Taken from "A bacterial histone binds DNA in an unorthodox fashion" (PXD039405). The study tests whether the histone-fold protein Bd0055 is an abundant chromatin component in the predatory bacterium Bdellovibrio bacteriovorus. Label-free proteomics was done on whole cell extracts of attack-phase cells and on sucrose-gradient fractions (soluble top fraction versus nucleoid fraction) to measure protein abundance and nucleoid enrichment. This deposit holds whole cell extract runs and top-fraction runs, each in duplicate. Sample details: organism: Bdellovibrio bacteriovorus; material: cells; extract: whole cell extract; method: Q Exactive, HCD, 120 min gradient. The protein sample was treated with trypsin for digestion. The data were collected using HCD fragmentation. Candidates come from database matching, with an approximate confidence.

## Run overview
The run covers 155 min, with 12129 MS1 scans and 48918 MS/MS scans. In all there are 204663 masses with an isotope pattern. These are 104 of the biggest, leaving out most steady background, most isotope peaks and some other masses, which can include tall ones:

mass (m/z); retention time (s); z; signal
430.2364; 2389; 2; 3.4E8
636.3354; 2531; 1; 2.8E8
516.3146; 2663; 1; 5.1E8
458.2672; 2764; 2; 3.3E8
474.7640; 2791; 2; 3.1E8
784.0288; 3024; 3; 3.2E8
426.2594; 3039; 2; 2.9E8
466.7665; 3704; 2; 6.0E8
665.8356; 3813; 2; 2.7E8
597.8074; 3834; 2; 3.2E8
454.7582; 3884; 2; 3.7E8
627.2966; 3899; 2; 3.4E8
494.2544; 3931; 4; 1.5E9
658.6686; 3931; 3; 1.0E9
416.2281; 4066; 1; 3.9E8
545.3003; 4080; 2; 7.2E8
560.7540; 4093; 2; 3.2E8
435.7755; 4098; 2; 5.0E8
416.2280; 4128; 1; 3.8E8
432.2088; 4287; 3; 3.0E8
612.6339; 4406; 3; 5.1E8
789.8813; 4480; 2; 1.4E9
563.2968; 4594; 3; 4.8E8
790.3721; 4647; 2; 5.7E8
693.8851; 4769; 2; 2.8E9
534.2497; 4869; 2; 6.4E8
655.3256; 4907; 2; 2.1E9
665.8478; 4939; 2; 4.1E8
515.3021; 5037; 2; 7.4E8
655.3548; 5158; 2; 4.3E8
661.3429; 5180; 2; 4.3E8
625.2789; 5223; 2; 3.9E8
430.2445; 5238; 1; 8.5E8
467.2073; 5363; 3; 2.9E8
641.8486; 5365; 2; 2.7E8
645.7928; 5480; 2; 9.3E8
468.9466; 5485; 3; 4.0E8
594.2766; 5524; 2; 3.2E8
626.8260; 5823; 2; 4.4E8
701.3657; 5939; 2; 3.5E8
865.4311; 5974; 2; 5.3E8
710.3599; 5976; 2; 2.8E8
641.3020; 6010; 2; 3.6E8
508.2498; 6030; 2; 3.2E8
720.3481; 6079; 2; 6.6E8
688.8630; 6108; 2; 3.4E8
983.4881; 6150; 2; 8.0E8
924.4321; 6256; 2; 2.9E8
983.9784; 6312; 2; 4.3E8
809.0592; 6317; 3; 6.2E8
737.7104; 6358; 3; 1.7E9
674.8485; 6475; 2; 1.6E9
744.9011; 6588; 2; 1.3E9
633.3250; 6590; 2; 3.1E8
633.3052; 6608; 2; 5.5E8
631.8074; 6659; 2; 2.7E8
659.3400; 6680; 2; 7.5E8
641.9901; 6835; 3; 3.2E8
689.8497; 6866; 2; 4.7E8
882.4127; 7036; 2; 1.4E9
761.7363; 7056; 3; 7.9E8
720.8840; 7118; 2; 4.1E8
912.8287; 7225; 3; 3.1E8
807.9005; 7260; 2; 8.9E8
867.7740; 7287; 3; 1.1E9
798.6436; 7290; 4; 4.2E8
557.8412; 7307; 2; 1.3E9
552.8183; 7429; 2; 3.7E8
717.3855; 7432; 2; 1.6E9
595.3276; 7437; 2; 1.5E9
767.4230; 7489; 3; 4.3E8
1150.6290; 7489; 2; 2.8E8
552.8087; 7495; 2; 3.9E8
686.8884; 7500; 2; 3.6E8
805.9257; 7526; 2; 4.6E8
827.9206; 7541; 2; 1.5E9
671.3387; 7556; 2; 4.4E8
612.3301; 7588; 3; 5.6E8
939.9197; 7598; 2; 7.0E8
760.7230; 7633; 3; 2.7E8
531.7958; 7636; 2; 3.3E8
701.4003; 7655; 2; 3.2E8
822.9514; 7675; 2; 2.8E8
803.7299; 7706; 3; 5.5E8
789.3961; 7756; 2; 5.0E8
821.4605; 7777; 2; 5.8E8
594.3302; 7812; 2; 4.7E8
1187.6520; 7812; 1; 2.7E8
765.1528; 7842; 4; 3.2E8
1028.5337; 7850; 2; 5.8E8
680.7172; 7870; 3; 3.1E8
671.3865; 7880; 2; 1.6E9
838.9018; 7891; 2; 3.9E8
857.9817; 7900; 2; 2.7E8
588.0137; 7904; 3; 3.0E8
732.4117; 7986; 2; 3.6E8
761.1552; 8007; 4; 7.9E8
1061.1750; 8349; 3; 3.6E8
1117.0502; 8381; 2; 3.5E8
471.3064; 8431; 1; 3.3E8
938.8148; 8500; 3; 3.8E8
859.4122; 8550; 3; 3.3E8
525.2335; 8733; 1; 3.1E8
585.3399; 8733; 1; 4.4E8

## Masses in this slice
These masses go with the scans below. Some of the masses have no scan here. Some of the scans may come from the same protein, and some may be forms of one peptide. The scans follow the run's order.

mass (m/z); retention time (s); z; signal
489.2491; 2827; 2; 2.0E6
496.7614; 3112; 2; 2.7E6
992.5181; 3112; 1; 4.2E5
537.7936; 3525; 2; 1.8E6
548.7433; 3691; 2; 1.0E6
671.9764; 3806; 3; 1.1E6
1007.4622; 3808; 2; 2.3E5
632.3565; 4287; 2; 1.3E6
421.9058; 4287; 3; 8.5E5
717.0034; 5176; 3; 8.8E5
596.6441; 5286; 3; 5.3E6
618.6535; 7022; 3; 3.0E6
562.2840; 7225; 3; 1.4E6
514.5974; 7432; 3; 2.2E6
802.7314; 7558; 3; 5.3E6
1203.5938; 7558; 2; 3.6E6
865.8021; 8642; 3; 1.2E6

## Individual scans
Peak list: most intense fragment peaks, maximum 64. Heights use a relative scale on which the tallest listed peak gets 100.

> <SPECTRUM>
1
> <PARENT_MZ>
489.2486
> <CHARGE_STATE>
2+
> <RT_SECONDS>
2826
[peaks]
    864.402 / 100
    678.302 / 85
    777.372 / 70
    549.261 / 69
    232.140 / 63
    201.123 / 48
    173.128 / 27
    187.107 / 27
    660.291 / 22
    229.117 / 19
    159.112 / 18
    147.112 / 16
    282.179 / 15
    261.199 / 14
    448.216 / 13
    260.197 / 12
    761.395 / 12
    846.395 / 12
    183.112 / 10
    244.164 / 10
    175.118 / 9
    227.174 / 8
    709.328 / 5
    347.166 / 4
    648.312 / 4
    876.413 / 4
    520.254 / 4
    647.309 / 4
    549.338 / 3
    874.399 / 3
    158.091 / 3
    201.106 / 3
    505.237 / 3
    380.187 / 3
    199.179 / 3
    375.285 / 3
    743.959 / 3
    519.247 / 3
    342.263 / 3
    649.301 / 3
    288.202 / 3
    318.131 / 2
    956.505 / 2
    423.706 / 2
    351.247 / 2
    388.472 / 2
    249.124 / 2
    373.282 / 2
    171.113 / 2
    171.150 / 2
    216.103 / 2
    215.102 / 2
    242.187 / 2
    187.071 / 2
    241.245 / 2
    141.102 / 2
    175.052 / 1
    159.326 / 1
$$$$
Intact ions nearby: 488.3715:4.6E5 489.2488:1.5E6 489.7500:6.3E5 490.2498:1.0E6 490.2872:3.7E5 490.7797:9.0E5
Identified fragments:
158.091 y1-NH3
159.112 SV-CO internal
173.128 a2
175.118 y1
183.112 b2-H2O
187.107 SV internal
201.123 b2
229.117 VE internal
232.140 y2
282.179 b3-H2O
347.166 y3
380.187 y7-H2O++
448.216 y4
549.261 y5
660.291 y6-H2O
678.302 y6
777.372 y7
846.395 y8-H2O
864.402 y8
Peptide call: ISVETTDGR, confident
Source protein: DUF2914 domain-containing protein (Bd0660, Q6MQ27)

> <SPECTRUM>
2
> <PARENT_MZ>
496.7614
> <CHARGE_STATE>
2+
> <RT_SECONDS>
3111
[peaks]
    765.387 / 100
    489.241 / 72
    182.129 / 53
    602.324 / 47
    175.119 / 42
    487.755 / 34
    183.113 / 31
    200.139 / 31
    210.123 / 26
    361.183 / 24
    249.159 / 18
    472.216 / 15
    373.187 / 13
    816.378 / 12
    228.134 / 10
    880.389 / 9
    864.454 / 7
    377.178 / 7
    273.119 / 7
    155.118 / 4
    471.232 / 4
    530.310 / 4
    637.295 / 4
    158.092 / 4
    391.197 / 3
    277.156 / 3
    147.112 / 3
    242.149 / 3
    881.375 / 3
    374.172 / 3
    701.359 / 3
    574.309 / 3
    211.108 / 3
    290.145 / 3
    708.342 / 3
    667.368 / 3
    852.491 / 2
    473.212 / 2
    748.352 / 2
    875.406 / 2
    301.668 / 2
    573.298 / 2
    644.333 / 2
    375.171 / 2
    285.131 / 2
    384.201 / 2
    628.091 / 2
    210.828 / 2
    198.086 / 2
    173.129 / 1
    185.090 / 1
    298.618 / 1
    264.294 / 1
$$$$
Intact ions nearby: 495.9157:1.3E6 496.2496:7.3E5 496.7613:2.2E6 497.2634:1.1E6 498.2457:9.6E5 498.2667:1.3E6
Identified fragments:
158.092 y1-NH3
175.119 y1
200.139 a2
210.123 b2-H2O
211.108 b2-NH3
228.134 b2
242.149 IQ internal
249.159 YI-CO internal
273.119 y2-NH3
277.156 YI internal
290.145 y2
301.668 y5++
361.183 y3
373.187 b3-H2O
374.172 b3-NH3
391.197 b3
471.232 y4-H2O
472.216 y4-NH3
487.755 precursor-H2O++
489.241 y4
602.324 y5
765.387 y6
864.454 y7
Peptide call: QVYIQADR, confident
Source protein: Adventurous gliding motility protein V (aglV, Q6MRB0)

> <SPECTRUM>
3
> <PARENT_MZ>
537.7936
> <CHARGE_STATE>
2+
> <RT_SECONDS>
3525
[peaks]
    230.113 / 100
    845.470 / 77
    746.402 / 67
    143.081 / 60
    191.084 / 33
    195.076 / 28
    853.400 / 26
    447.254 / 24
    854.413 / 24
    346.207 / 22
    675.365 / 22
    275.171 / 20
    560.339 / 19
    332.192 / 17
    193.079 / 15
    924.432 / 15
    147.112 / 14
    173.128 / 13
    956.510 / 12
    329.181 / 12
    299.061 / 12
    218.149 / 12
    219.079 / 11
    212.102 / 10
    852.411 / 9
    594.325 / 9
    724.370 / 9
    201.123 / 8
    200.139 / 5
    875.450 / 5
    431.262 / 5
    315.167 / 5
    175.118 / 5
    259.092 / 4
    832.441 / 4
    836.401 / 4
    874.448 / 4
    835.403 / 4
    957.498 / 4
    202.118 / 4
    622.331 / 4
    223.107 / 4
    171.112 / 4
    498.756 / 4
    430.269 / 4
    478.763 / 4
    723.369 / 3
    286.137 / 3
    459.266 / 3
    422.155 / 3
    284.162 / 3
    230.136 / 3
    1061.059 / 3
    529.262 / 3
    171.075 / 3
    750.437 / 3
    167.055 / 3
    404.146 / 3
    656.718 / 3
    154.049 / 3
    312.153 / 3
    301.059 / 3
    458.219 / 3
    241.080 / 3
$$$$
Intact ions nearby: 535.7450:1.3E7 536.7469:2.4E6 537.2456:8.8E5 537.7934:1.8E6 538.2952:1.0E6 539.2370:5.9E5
Identified fragments:
147.112 y1
171.112 VA internal
200.139 y2-H2O
201.123 y2-NH3
202.118 a2
212.102 b2-H2O
218.149 y2
230.113 b2
275.171 y3
286.137 VAD internal
312.153 b3-NH3
329.181 b3
346.207 y4
447.254 y5
560.339 y6
675.365 y7
746.402 y8
845.470 y9
956.510 y10-NH3
Peptide call: TQVADLTAGAK, confident
Source protein: N-methylhydantoinase B (hyuB, Q6MP11)

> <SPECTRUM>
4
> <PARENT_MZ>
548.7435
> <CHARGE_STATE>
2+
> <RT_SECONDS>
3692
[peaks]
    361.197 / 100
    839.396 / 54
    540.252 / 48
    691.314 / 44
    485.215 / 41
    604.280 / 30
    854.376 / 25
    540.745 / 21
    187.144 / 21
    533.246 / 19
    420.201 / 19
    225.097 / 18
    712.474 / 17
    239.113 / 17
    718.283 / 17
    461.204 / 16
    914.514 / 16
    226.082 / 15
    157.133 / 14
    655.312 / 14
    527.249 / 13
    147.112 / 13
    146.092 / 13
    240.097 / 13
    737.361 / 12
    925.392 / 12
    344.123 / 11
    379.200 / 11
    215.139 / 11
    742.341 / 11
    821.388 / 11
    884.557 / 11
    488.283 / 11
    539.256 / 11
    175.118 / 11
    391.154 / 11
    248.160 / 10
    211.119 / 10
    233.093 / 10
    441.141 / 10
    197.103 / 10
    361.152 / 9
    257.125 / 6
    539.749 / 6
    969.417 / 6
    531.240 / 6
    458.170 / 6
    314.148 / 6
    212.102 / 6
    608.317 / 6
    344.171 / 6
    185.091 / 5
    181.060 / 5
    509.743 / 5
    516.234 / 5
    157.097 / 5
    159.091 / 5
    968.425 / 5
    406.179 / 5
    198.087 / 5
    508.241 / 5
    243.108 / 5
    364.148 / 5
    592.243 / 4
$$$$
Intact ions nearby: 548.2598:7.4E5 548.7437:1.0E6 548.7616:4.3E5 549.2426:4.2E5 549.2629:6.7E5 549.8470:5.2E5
Identified fragments:
159.091 imm(W)
175.118 y1
225.097 b2-H2O
226.082 b2-NH3
243.108 b2
344.171 y2-NH3
361.197 y2
533.246 y4
604.280 y5
691.314 y6
718.283 b7-H2O
854.376 y7
968.425 y8
Peptide call: QNYSAGDWR, confident
Source protein: DUF2914 domain-containing protein (Bd0660, Q6MQ27)
Probable second peptide in the scan: QQPSFEMTK, 2+, precursor 548.26. Ions: y1 147.112, y2 248.160, b2 257.125, y3 379.200, y4 508.241, y5 655.312, y6 742.341, y7 839.396

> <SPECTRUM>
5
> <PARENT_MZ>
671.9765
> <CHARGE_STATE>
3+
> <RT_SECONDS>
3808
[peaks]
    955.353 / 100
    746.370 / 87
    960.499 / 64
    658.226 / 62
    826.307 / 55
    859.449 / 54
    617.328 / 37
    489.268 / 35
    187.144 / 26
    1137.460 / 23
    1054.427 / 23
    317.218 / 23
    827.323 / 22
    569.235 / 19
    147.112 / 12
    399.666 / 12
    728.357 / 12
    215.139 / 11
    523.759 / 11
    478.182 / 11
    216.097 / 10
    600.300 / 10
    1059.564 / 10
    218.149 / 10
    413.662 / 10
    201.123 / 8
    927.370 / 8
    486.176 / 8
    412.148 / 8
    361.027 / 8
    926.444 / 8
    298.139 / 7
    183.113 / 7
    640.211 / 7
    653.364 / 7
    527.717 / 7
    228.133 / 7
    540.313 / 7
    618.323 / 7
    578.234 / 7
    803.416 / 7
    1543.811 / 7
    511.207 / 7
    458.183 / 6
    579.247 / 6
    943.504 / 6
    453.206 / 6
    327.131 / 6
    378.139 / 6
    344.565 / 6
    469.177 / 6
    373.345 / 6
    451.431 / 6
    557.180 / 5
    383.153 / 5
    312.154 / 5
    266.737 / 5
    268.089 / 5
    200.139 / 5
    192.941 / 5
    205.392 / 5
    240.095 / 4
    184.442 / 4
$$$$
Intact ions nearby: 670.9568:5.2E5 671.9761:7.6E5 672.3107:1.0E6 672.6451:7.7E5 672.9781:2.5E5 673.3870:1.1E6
Identified fragments:
147.112 y1
187.144 TL-CO internal
200.139 y2-H2O
201.123 y2-NH3
215.139 TL internal
218.149 y2
298.139 PAE internal
317.218 y3
378.139 b7++
413.662 b8++
458.183 a4
469.177 b9-H2O++
478.182 b9++
486.176 b4
489.268 y5
527.717 b10++
569.235 b11-H2O++
578.234 b11++
600.300 y6-NH3
617.328 y6
640.211 b6-H2O
658.226 b6
728.357 y7-H2O
746.370 y7
826.307 b8
859.449 y8
955.353 b9
960.499 y9
1054.427 b10
1059.564 y10
1137.460 b11-H2O
Peptide call: TC(cam)SHGDPAEVTLEQGDVAK, confident
Source protein: N-methylhydantoinase B (hyuB, Q6MP11)

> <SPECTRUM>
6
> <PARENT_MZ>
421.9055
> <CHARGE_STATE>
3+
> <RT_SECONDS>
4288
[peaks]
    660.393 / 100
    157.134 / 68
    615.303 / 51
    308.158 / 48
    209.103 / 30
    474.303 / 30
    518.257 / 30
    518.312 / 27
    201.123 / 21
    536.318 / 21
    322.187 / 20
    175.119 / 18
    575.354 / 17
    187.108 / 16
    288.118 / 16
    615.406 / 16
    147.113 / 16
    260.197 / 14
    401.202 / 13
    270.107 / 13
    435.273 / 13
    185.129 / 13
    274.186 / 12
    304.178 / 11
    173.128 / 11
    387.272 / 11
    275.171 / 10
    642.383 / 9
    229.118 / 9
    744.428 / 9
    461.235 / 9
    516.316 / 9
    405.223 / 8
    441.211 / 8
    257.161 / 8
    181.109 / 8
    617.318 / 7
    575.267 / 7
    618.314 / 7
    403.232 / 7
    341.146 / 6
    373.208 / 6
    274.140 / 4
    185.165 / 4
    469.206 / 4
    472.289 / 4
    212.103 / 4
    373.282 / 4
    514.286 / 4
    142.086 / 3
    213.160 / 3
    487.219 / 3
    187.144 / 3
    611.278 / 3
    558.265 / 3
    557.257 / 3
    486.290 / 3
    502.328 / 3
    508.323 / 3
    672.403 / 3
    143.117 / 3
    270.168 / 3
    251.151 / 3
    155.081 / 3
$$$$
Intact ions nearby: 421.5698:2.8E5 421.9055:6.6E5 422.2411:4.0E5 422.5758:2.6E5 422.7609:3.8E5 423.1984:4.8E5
Identified fragments:
147.113 y1
181.109 a2
201.123 y2-NH3
209.103 b2
212.103 PGG internal
257.161 y3-H2O
275.171 y3
304.178 b3-H2O
308.158 y7++
322.187 b3
341.146 PGGE internal
435.273 b4
461.235 y5
469.206 PGGEGA internal
508.323 a5
518.257 y6
518.312 b5-H2O
536.318 b5
615.303 y7
Peptide call: HALLTLPGGEGAK, confident
Source protein: N-methylhydantoinase B (hyuB, Q6MP11)

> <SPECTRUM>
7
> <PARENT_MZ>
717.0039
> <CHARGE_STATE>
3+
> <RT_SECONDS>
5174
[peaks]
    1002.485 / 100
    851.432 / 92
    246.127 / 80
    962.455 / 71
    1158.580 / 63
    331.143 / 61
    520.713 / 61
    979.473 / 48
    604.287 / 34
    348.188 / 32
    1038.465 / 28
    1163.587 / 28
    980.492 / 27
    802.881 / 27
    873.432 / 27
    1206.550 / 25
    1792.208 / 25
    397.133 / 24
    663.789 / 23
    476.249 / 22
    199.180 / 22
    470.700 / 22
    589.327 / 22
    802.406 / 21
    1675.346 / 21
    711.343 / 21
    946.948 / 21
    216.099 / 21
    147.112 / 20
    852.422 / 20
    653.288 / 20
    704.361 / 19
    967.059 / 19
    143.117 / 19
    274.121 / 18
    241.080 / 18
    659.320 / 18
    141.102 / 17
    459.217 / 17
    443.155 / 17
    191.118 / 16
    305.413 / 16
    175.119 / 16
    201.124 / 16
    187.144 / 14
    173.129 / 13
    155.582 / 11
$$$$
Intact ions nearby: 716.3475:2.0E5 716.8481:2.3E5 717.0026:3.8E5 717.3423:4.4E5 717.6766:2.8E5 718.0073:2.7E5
Identified fragments:
147.112 y1
241.080 b2-NH3
348.188 y4
459.217 y5-NH3
476.249 y5
520.713 b10-NH3++
589.327 y6
704.361 y7
711.343 precursor-NH3+++
802.881 y15++
851.432 y8
962.455 y9-NH3
979.473 y9
1163.587 y11
Peptide call: QESSLGSHC(cam)ALQFDLQSGGK, probable
Source protein: N-methylhydantoinase B (hyuB, Q6MP11)

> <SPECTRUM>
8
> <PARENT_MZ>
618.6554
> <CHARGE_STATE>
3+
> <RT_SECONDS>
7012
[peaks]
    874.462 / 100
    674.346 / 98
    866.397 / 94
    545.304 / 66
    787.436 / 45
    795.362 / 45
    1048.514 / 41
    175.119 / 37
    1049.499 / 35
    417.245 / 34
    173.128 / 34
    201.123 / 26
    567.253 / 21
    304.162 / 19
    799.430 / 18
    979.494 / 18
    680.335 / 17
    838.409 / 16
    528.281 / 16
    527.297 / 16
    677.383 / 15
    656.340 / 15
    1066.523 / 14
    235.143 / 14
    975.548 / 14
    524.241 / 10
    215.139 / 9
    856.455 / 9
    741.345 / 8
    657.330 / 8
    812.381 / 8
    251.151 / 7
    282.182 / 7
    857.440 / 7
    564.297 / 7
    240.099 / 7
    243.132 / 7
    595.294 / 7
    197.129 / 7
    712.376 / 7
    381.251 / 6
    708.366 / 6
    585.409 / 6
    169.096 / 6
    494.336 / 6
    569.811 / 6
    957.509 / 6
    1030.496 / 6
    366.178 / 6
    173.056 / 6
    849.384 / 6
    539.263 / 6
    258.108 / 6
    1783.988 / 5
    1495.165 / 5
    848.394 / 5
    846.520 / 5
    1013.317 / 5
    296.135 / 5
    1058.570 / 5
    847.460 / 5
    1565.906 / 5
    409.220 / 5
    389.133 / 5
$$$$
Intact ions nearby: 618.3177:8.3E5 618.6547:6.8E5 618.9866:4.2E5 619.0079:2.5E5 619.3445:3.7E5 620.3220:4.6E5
Identified fragments:
173.056 b2
173.128 IS-CO internal
175.119 y1
201.123 IS internal
215.139 LE-CO internal
240.099 EQ-H2O internal
243.132 LE internal
251.151 HL internal
258.108 EQ internal
296.135 SAH internal
304.162 y2
366.178 HLD internal
409.220 SAHL internal
417.245 y3
527.297 y4-H2O
528.281 y4-NH3
545.304 y4
567.253 b6
656.340 y5-H2O
674.346 y5
680.335 b7
712.376 y12++
787.436 y6
795.362 b8
838.409 a9
848.394 b9-H2O
856.455 y7-H2O
857.440 y7-NH3
866.397 b9
874.462 y7
979.494 b10
1048.514 b11-H2O
1066.523 b11
Peptide call: DGVSAHLDAISLEQLER at M+1, confident
Source protein: N-methylhydantoinase B (hyuB, Q6MP11)

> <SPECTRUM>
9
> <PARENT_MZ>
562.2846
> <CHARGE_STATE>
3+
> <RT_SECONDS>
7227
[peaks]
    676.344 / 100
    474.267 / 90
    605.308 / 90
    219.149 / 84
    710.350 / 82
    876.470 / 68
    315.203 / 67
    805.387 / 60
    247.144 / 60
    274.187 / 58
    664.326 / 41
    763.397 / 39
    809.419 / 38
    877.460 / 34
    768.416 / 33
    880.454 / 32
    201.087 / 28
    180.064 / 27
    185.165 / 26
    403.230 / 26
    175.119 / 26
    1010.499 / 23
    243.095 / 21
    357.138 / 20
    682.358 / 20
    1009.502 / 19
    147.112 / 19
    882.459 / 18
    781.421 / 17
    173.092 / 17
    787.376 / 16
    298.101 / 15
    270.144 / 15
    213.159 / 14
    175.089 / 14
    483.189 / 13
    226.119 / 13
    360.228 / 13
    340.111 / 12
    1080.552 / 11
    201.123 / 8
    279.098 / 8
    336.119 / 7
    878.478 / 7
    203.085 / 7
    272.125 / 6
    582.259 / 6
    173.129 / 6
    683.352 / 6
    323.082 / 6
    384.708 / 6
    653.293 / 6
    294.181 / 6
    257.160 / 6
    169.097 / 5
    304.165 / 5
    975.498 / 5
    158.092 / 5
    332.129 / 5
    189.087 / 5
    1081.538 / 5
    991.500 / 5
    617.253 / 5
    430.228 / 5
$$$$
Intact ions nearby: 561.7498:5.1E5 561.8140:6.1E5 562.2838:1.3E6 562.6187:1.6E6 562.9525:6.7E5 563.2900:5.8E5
Identified fragments:
158.092 y1-NH3
173.092 AE-CO internal
175.089 AM-CO internal
175.119 y1
201.087 AE internal
203.085 AM internal
257.160 y2-NH3
272.125 AEA internal
274.187 y2
279.098 DY internal
304.165 GFV internal
315.203 a3
332.129 EAM internal
336.119 DYG internal
403.230 y3
474.267 y4
483.189 DYGF internal
605.308 y5
676.344 y6
682.358 a6
710.350 b6
781.421 a7
787.376 y7-H2O
805.387 y7
809.419 b7
880.454 b8
975.498 y9
1009.502 b9
1010.499 b9 M+1
Peptide call: KVDYGFVAEAMAEVR, confident
Source protein: Adventurous gliding motility protein V (aglV, Q6MRB0)
Probable second peptide in the scan: FVLVSFDPAK, 2+, precursor 561.81. Ions: y1 147.112, b2 247.144, b3 360.228, y4 430.228, y6 664.326, y7 763.397

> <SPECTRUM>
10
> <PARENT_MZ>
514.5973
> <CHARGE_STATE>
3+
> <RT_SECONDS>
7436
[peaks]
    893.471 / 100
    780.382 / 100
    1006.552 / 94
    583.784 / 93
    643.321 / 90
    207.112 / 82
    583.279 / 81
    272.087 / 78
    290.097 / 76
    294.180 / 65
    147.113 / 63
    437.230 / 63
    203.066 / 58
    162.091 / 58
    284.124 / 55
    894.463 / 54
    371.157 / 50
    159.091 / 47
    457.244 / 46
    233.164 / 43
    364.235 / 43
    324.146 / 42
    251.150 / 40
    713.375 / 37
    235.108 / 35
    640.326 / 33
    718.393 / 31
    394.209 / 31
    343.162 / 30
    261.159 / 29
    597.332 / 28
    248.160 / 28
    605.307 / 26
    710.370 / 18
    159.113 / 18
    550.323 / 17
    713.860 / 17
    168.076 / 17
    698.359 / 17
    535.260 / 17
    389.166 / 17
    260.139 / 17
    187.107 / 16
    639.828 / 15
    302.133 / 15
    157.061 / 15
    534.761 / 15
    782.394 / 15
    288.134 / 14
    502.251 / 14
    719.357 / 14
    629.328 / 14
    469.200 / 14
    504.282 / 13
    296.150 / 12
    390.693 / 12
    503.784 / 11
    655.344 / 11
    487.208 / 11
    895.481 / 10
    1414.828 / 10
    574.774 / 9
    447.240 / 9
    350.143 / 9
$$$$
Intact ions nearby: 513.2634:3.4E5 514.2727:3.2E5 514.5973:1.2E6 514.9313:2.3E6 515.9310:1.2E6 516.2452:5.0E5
Identified fragments:
147.113 y1
159.091 imm(W)
207.112 a2
235.108 b2
272.087 SDS-H2O internal
284.124 DSV-H2O internal
290.097 SDS internal
294.180 y2
302.133 DSV internal
364.235 ILH internal
389.166 SDSV internal
390.693 y5++
437.230 LHW internal
447.240 y6++
457.244 y3
487.208 HWY internal
503.784 y7++
504.282 y7++ M+1
643.321 y4
780.382 y5
893.471 y6
1006.552 y7
Peptide call: FSDSVILHWYFK, confident
Source protein: DUF2914 domain-containing protein (Bd0660, Q6MQ27)

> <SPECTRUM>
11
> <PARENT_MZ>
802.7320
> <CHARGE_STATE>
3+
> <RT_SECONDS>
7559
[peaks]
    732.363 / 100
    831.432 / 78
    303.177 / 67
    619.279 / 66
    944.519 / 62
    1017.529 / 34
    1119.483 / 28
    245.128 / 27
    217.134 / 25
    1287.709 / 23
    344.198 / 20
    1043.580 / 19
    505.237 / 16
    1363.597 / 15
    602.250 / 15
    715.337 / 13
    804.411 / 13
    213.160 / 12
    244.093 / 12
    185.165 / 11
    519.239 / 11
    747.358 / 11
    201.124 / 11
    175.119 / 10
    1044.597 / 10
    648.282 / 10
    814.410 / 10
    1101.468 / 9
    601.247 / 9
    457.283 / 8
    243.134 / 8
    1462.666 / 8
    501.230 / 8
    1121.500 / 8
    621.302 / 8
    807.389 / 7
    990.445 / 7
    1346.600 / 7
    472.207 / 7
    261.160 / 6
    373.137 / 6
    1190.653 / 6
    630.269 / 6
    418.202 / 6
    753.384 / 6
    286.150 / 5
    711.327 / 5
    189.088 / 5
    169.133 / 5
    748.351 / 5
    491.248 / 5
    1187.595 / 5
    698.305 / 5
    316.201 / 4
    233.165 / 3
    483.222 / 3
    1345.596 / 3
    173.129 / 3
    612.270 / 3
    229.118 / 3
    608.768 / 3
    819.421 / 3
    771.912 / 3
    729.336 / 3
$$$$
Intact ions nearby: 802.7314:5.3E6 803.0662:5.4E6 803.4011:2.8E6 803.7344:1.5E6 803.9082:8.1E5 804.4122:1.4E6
Identified fragments:
175.119 y1
185.165 VL-CO internal
189.088 b2
201.124 VE-CO internal
213.160 VL internal
217.134 PF-CO internal
229.118 VE internal
244.093 NE internal
245.128 PF internal
286.150 y2-NH3
303.177 y2
344.198 PFV internal
373.137 NEE internal
418.202 y3
457.283 PFVL internal
472.207 EVNE internal
491.248 a6
501.230 b6-H2O
505.237 y4
519.239 b6
602.250 y5-NH3
619.279 y5
630.269 b7-H2O
648.282 b7
715.337 y6-NH3
729.336 b8-H2O
732.363 y6
747.358 b8
814.410 y7-NH3
831.432 y7
944.519 y8
990.445 b10
1043.580 y9
1101.468 b11-H2O
1119.483 b11
1190.653 y10
1287.709 y11
1345.596 b13-H2O
1363.597 b13
1462.666 b14
Peptide call: TSSSGVEVNEEPFVLVINSDQR, confident
Source protein: Adventurous gliding motility protein V (aglV, Q6MRB0)

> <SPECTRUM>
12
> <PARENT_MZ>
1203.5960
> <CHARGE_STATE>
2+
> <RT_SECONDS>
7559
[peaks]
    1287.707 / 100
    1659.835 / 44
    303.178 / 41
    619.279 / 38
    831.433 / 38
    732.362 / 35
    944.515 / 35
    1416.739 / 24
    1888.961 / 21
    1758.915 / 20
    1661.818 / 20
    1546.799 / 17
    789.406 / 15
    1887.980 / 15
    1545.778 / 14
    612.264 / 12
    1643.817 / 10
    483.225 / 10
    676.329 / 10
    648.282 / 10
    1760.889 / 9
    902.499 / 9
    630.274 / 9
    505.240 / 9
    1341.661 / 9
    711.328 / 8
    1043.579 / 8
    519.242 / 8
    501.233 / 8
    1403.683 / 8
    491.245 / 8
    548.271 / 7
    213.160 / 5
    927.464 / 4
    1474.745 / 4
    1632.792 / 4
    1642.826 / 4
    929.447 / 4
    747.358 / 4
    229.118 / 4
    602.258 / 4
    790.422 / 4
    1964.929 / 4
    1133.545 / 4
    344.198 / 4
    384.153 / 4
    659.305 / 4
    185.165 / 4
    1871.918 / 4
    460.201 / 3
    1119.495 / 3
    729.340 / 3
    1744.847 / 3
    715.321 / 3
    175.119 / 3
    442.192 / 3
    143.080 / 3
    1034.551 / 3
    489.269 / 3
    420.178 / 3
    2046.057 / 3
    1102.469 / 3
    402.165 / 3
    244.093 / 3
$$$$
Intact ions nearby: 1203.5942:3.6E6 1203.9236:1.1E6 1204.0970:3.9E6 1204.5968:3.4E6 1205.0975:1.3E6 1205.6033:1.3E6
The same neutral mass as scan 11, in a different charge state and at about the same time. Recurring here: that scan's y2, y4, y5, y6, y7, y8, y9 and y11.
Identified fragments:
175.119 y1
185.165 VL-CO internal
213.160 VL internal
229.118 VE internal
244.093 NE internal
303.178 y2
344.198 PFV internal
402.165 b5-H2O
420.178 b5
491.245 a6
501.233 b6-H2O
505.240 y4
519.242 b6
602.258 y5-NH3
619.279 y5
630.274 b7-H2O
648.282 b7
729.340 b8-H2O
732.362 y6
747.358 b8
831.433 y7
944.515 y8
1043.579 y9
1102.469 b11-NH3
1119.495 b11
1287.707 y11
1416.739 y12
1545.778 y13
1642.826 y14-NH3
1659.835 y14
1758.915 y15
1887.980 y16
Peptide call: TSSSGVEVNEEPFVLVINSDQR, confident
Source protein: Adventurous gliding motility protein V (aglV, Q6MRB0)

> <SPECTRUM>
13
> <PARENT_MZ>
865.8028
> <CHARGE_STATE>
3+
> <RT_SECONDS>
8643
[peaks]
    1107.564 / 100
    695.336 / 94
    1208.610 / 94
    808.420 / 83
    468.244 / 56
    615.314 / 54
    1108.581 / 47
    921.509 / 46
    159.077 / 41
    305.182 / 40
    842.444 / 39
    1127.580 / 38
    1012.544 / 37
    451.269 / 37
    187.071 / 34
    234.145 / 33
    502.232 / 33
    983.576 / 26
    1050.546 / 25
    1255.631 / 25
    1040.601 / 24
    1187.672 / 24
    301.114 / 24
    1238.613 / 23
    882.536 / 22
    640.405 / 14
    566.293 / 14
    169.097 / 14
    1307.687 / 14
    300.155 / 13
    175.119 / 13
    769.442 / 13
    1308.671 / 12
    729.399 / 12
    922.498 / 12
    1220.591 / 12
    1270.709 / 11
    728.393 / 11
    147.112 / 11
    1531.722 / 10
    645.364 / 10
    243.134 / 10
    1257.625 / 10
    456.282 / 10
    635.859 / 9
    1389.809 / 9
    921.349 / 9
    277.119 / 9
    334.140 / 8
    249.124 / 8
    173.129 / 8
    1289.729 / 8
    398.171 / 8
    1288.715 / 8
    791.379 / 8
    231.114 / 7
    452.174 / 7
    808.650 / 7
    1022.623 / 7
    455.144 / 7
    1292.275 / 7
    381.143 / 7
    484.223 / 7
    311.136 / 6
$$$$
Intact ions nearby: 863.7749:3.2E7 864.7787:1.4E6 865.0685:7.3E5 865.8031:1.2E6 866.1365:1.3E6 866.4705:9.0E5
Identified fragments:
159.077 TG internal
175.119 y1
187.071 DA internal
231.114 FT-H2O internal
243.134 IE internal
249.124 FT internal
300.155 DAI internal
451.269 y3
456.282 b4
566.293 y4
635.859 b12-H2O++
640.405 b6
695.336 y5
769.442 b7
808.420 y6
882.536 b8
921.509 y7
983.576 b9
1040.601 b10
1050.546 y8
1107.564 y9
1187.672 b11
1208.610 y10
1270.709 b12-H2O
1288.715 b12
1289.729 b12 M+1
1307.687 y11
Peptide call: KLVDAIELTGFTVTGELIEDYLR, confident
Source protein: N-methylhydantoinase B (hyuB, Q6MP11)

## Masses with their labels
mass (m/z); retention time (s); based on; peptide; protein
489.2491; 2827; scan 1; ISVETTDGR; DUF2914 domain-containing protein (Q6MQ27)
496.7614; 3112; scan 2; QVYIQADR; aglV
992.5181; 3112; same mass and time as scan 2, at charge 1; QVYIQADR; aglV
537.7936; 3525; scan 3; TQVADLTAGAK; hyuB
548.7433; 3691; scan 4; QNYSAGDWR; DUF2914 domain-containing protein (Q6MQ27)
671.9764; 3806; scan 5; TC(cam)SHGDPAEVTLEQGDVAK; hyuB
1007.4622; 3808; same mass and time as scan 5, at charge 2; TC(cam)SHGDPAEVTLEQGDVAK; hyuB
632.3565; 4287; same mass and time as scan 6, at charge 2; HALLTLPGGEGAK; hyuB
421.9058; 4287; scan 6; HALLTLPGGEGAK; hyuB
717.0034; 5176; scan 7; QESSLGSHC(cam)ALQFDLQSGGK; hyuB
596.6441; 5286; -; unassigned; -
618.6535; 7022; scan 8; DGVSAHLDAISLEQLER at M+1; hyuB
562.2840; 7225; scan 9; KVDYGFVAEAMAEVR; aglV
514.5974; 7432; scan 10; FSDSVILHWYFK; DUF2914 domain-containing protein (Q6MQ27)
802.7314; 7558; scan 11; TSSSGVEVNEEPFVLVINSDQR; aglV
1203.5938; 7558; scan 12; TSSSGVEVNEEPFVLVINSDQR; aglV
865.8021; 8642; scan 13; KLVDAIELTGFTVTGELIEDYLR; hyuB

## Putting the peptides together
- Scans 1, 4 and 10: 3 peptides of DUF2914 domain-containing protein (Bd0660, Q6MQ27). These scans cover residues 279-290 and 321-338 of its 364 residues.
- Scans 2, 9, 11 and 12: 3 peptides of Adventurous gliding motility protein V (aglV, Q6MRB0). These scans cover residues 51-72 and 100-122 of its 138 residues.
- Scans 3, 5, 6, 7, 8 and 13: 6 peptides of N-methylhydantoinase B (hyuB, Q6MP11). These scans cover residues 147-180, 311-343, 347-363 and 418-436 of its 466 residues.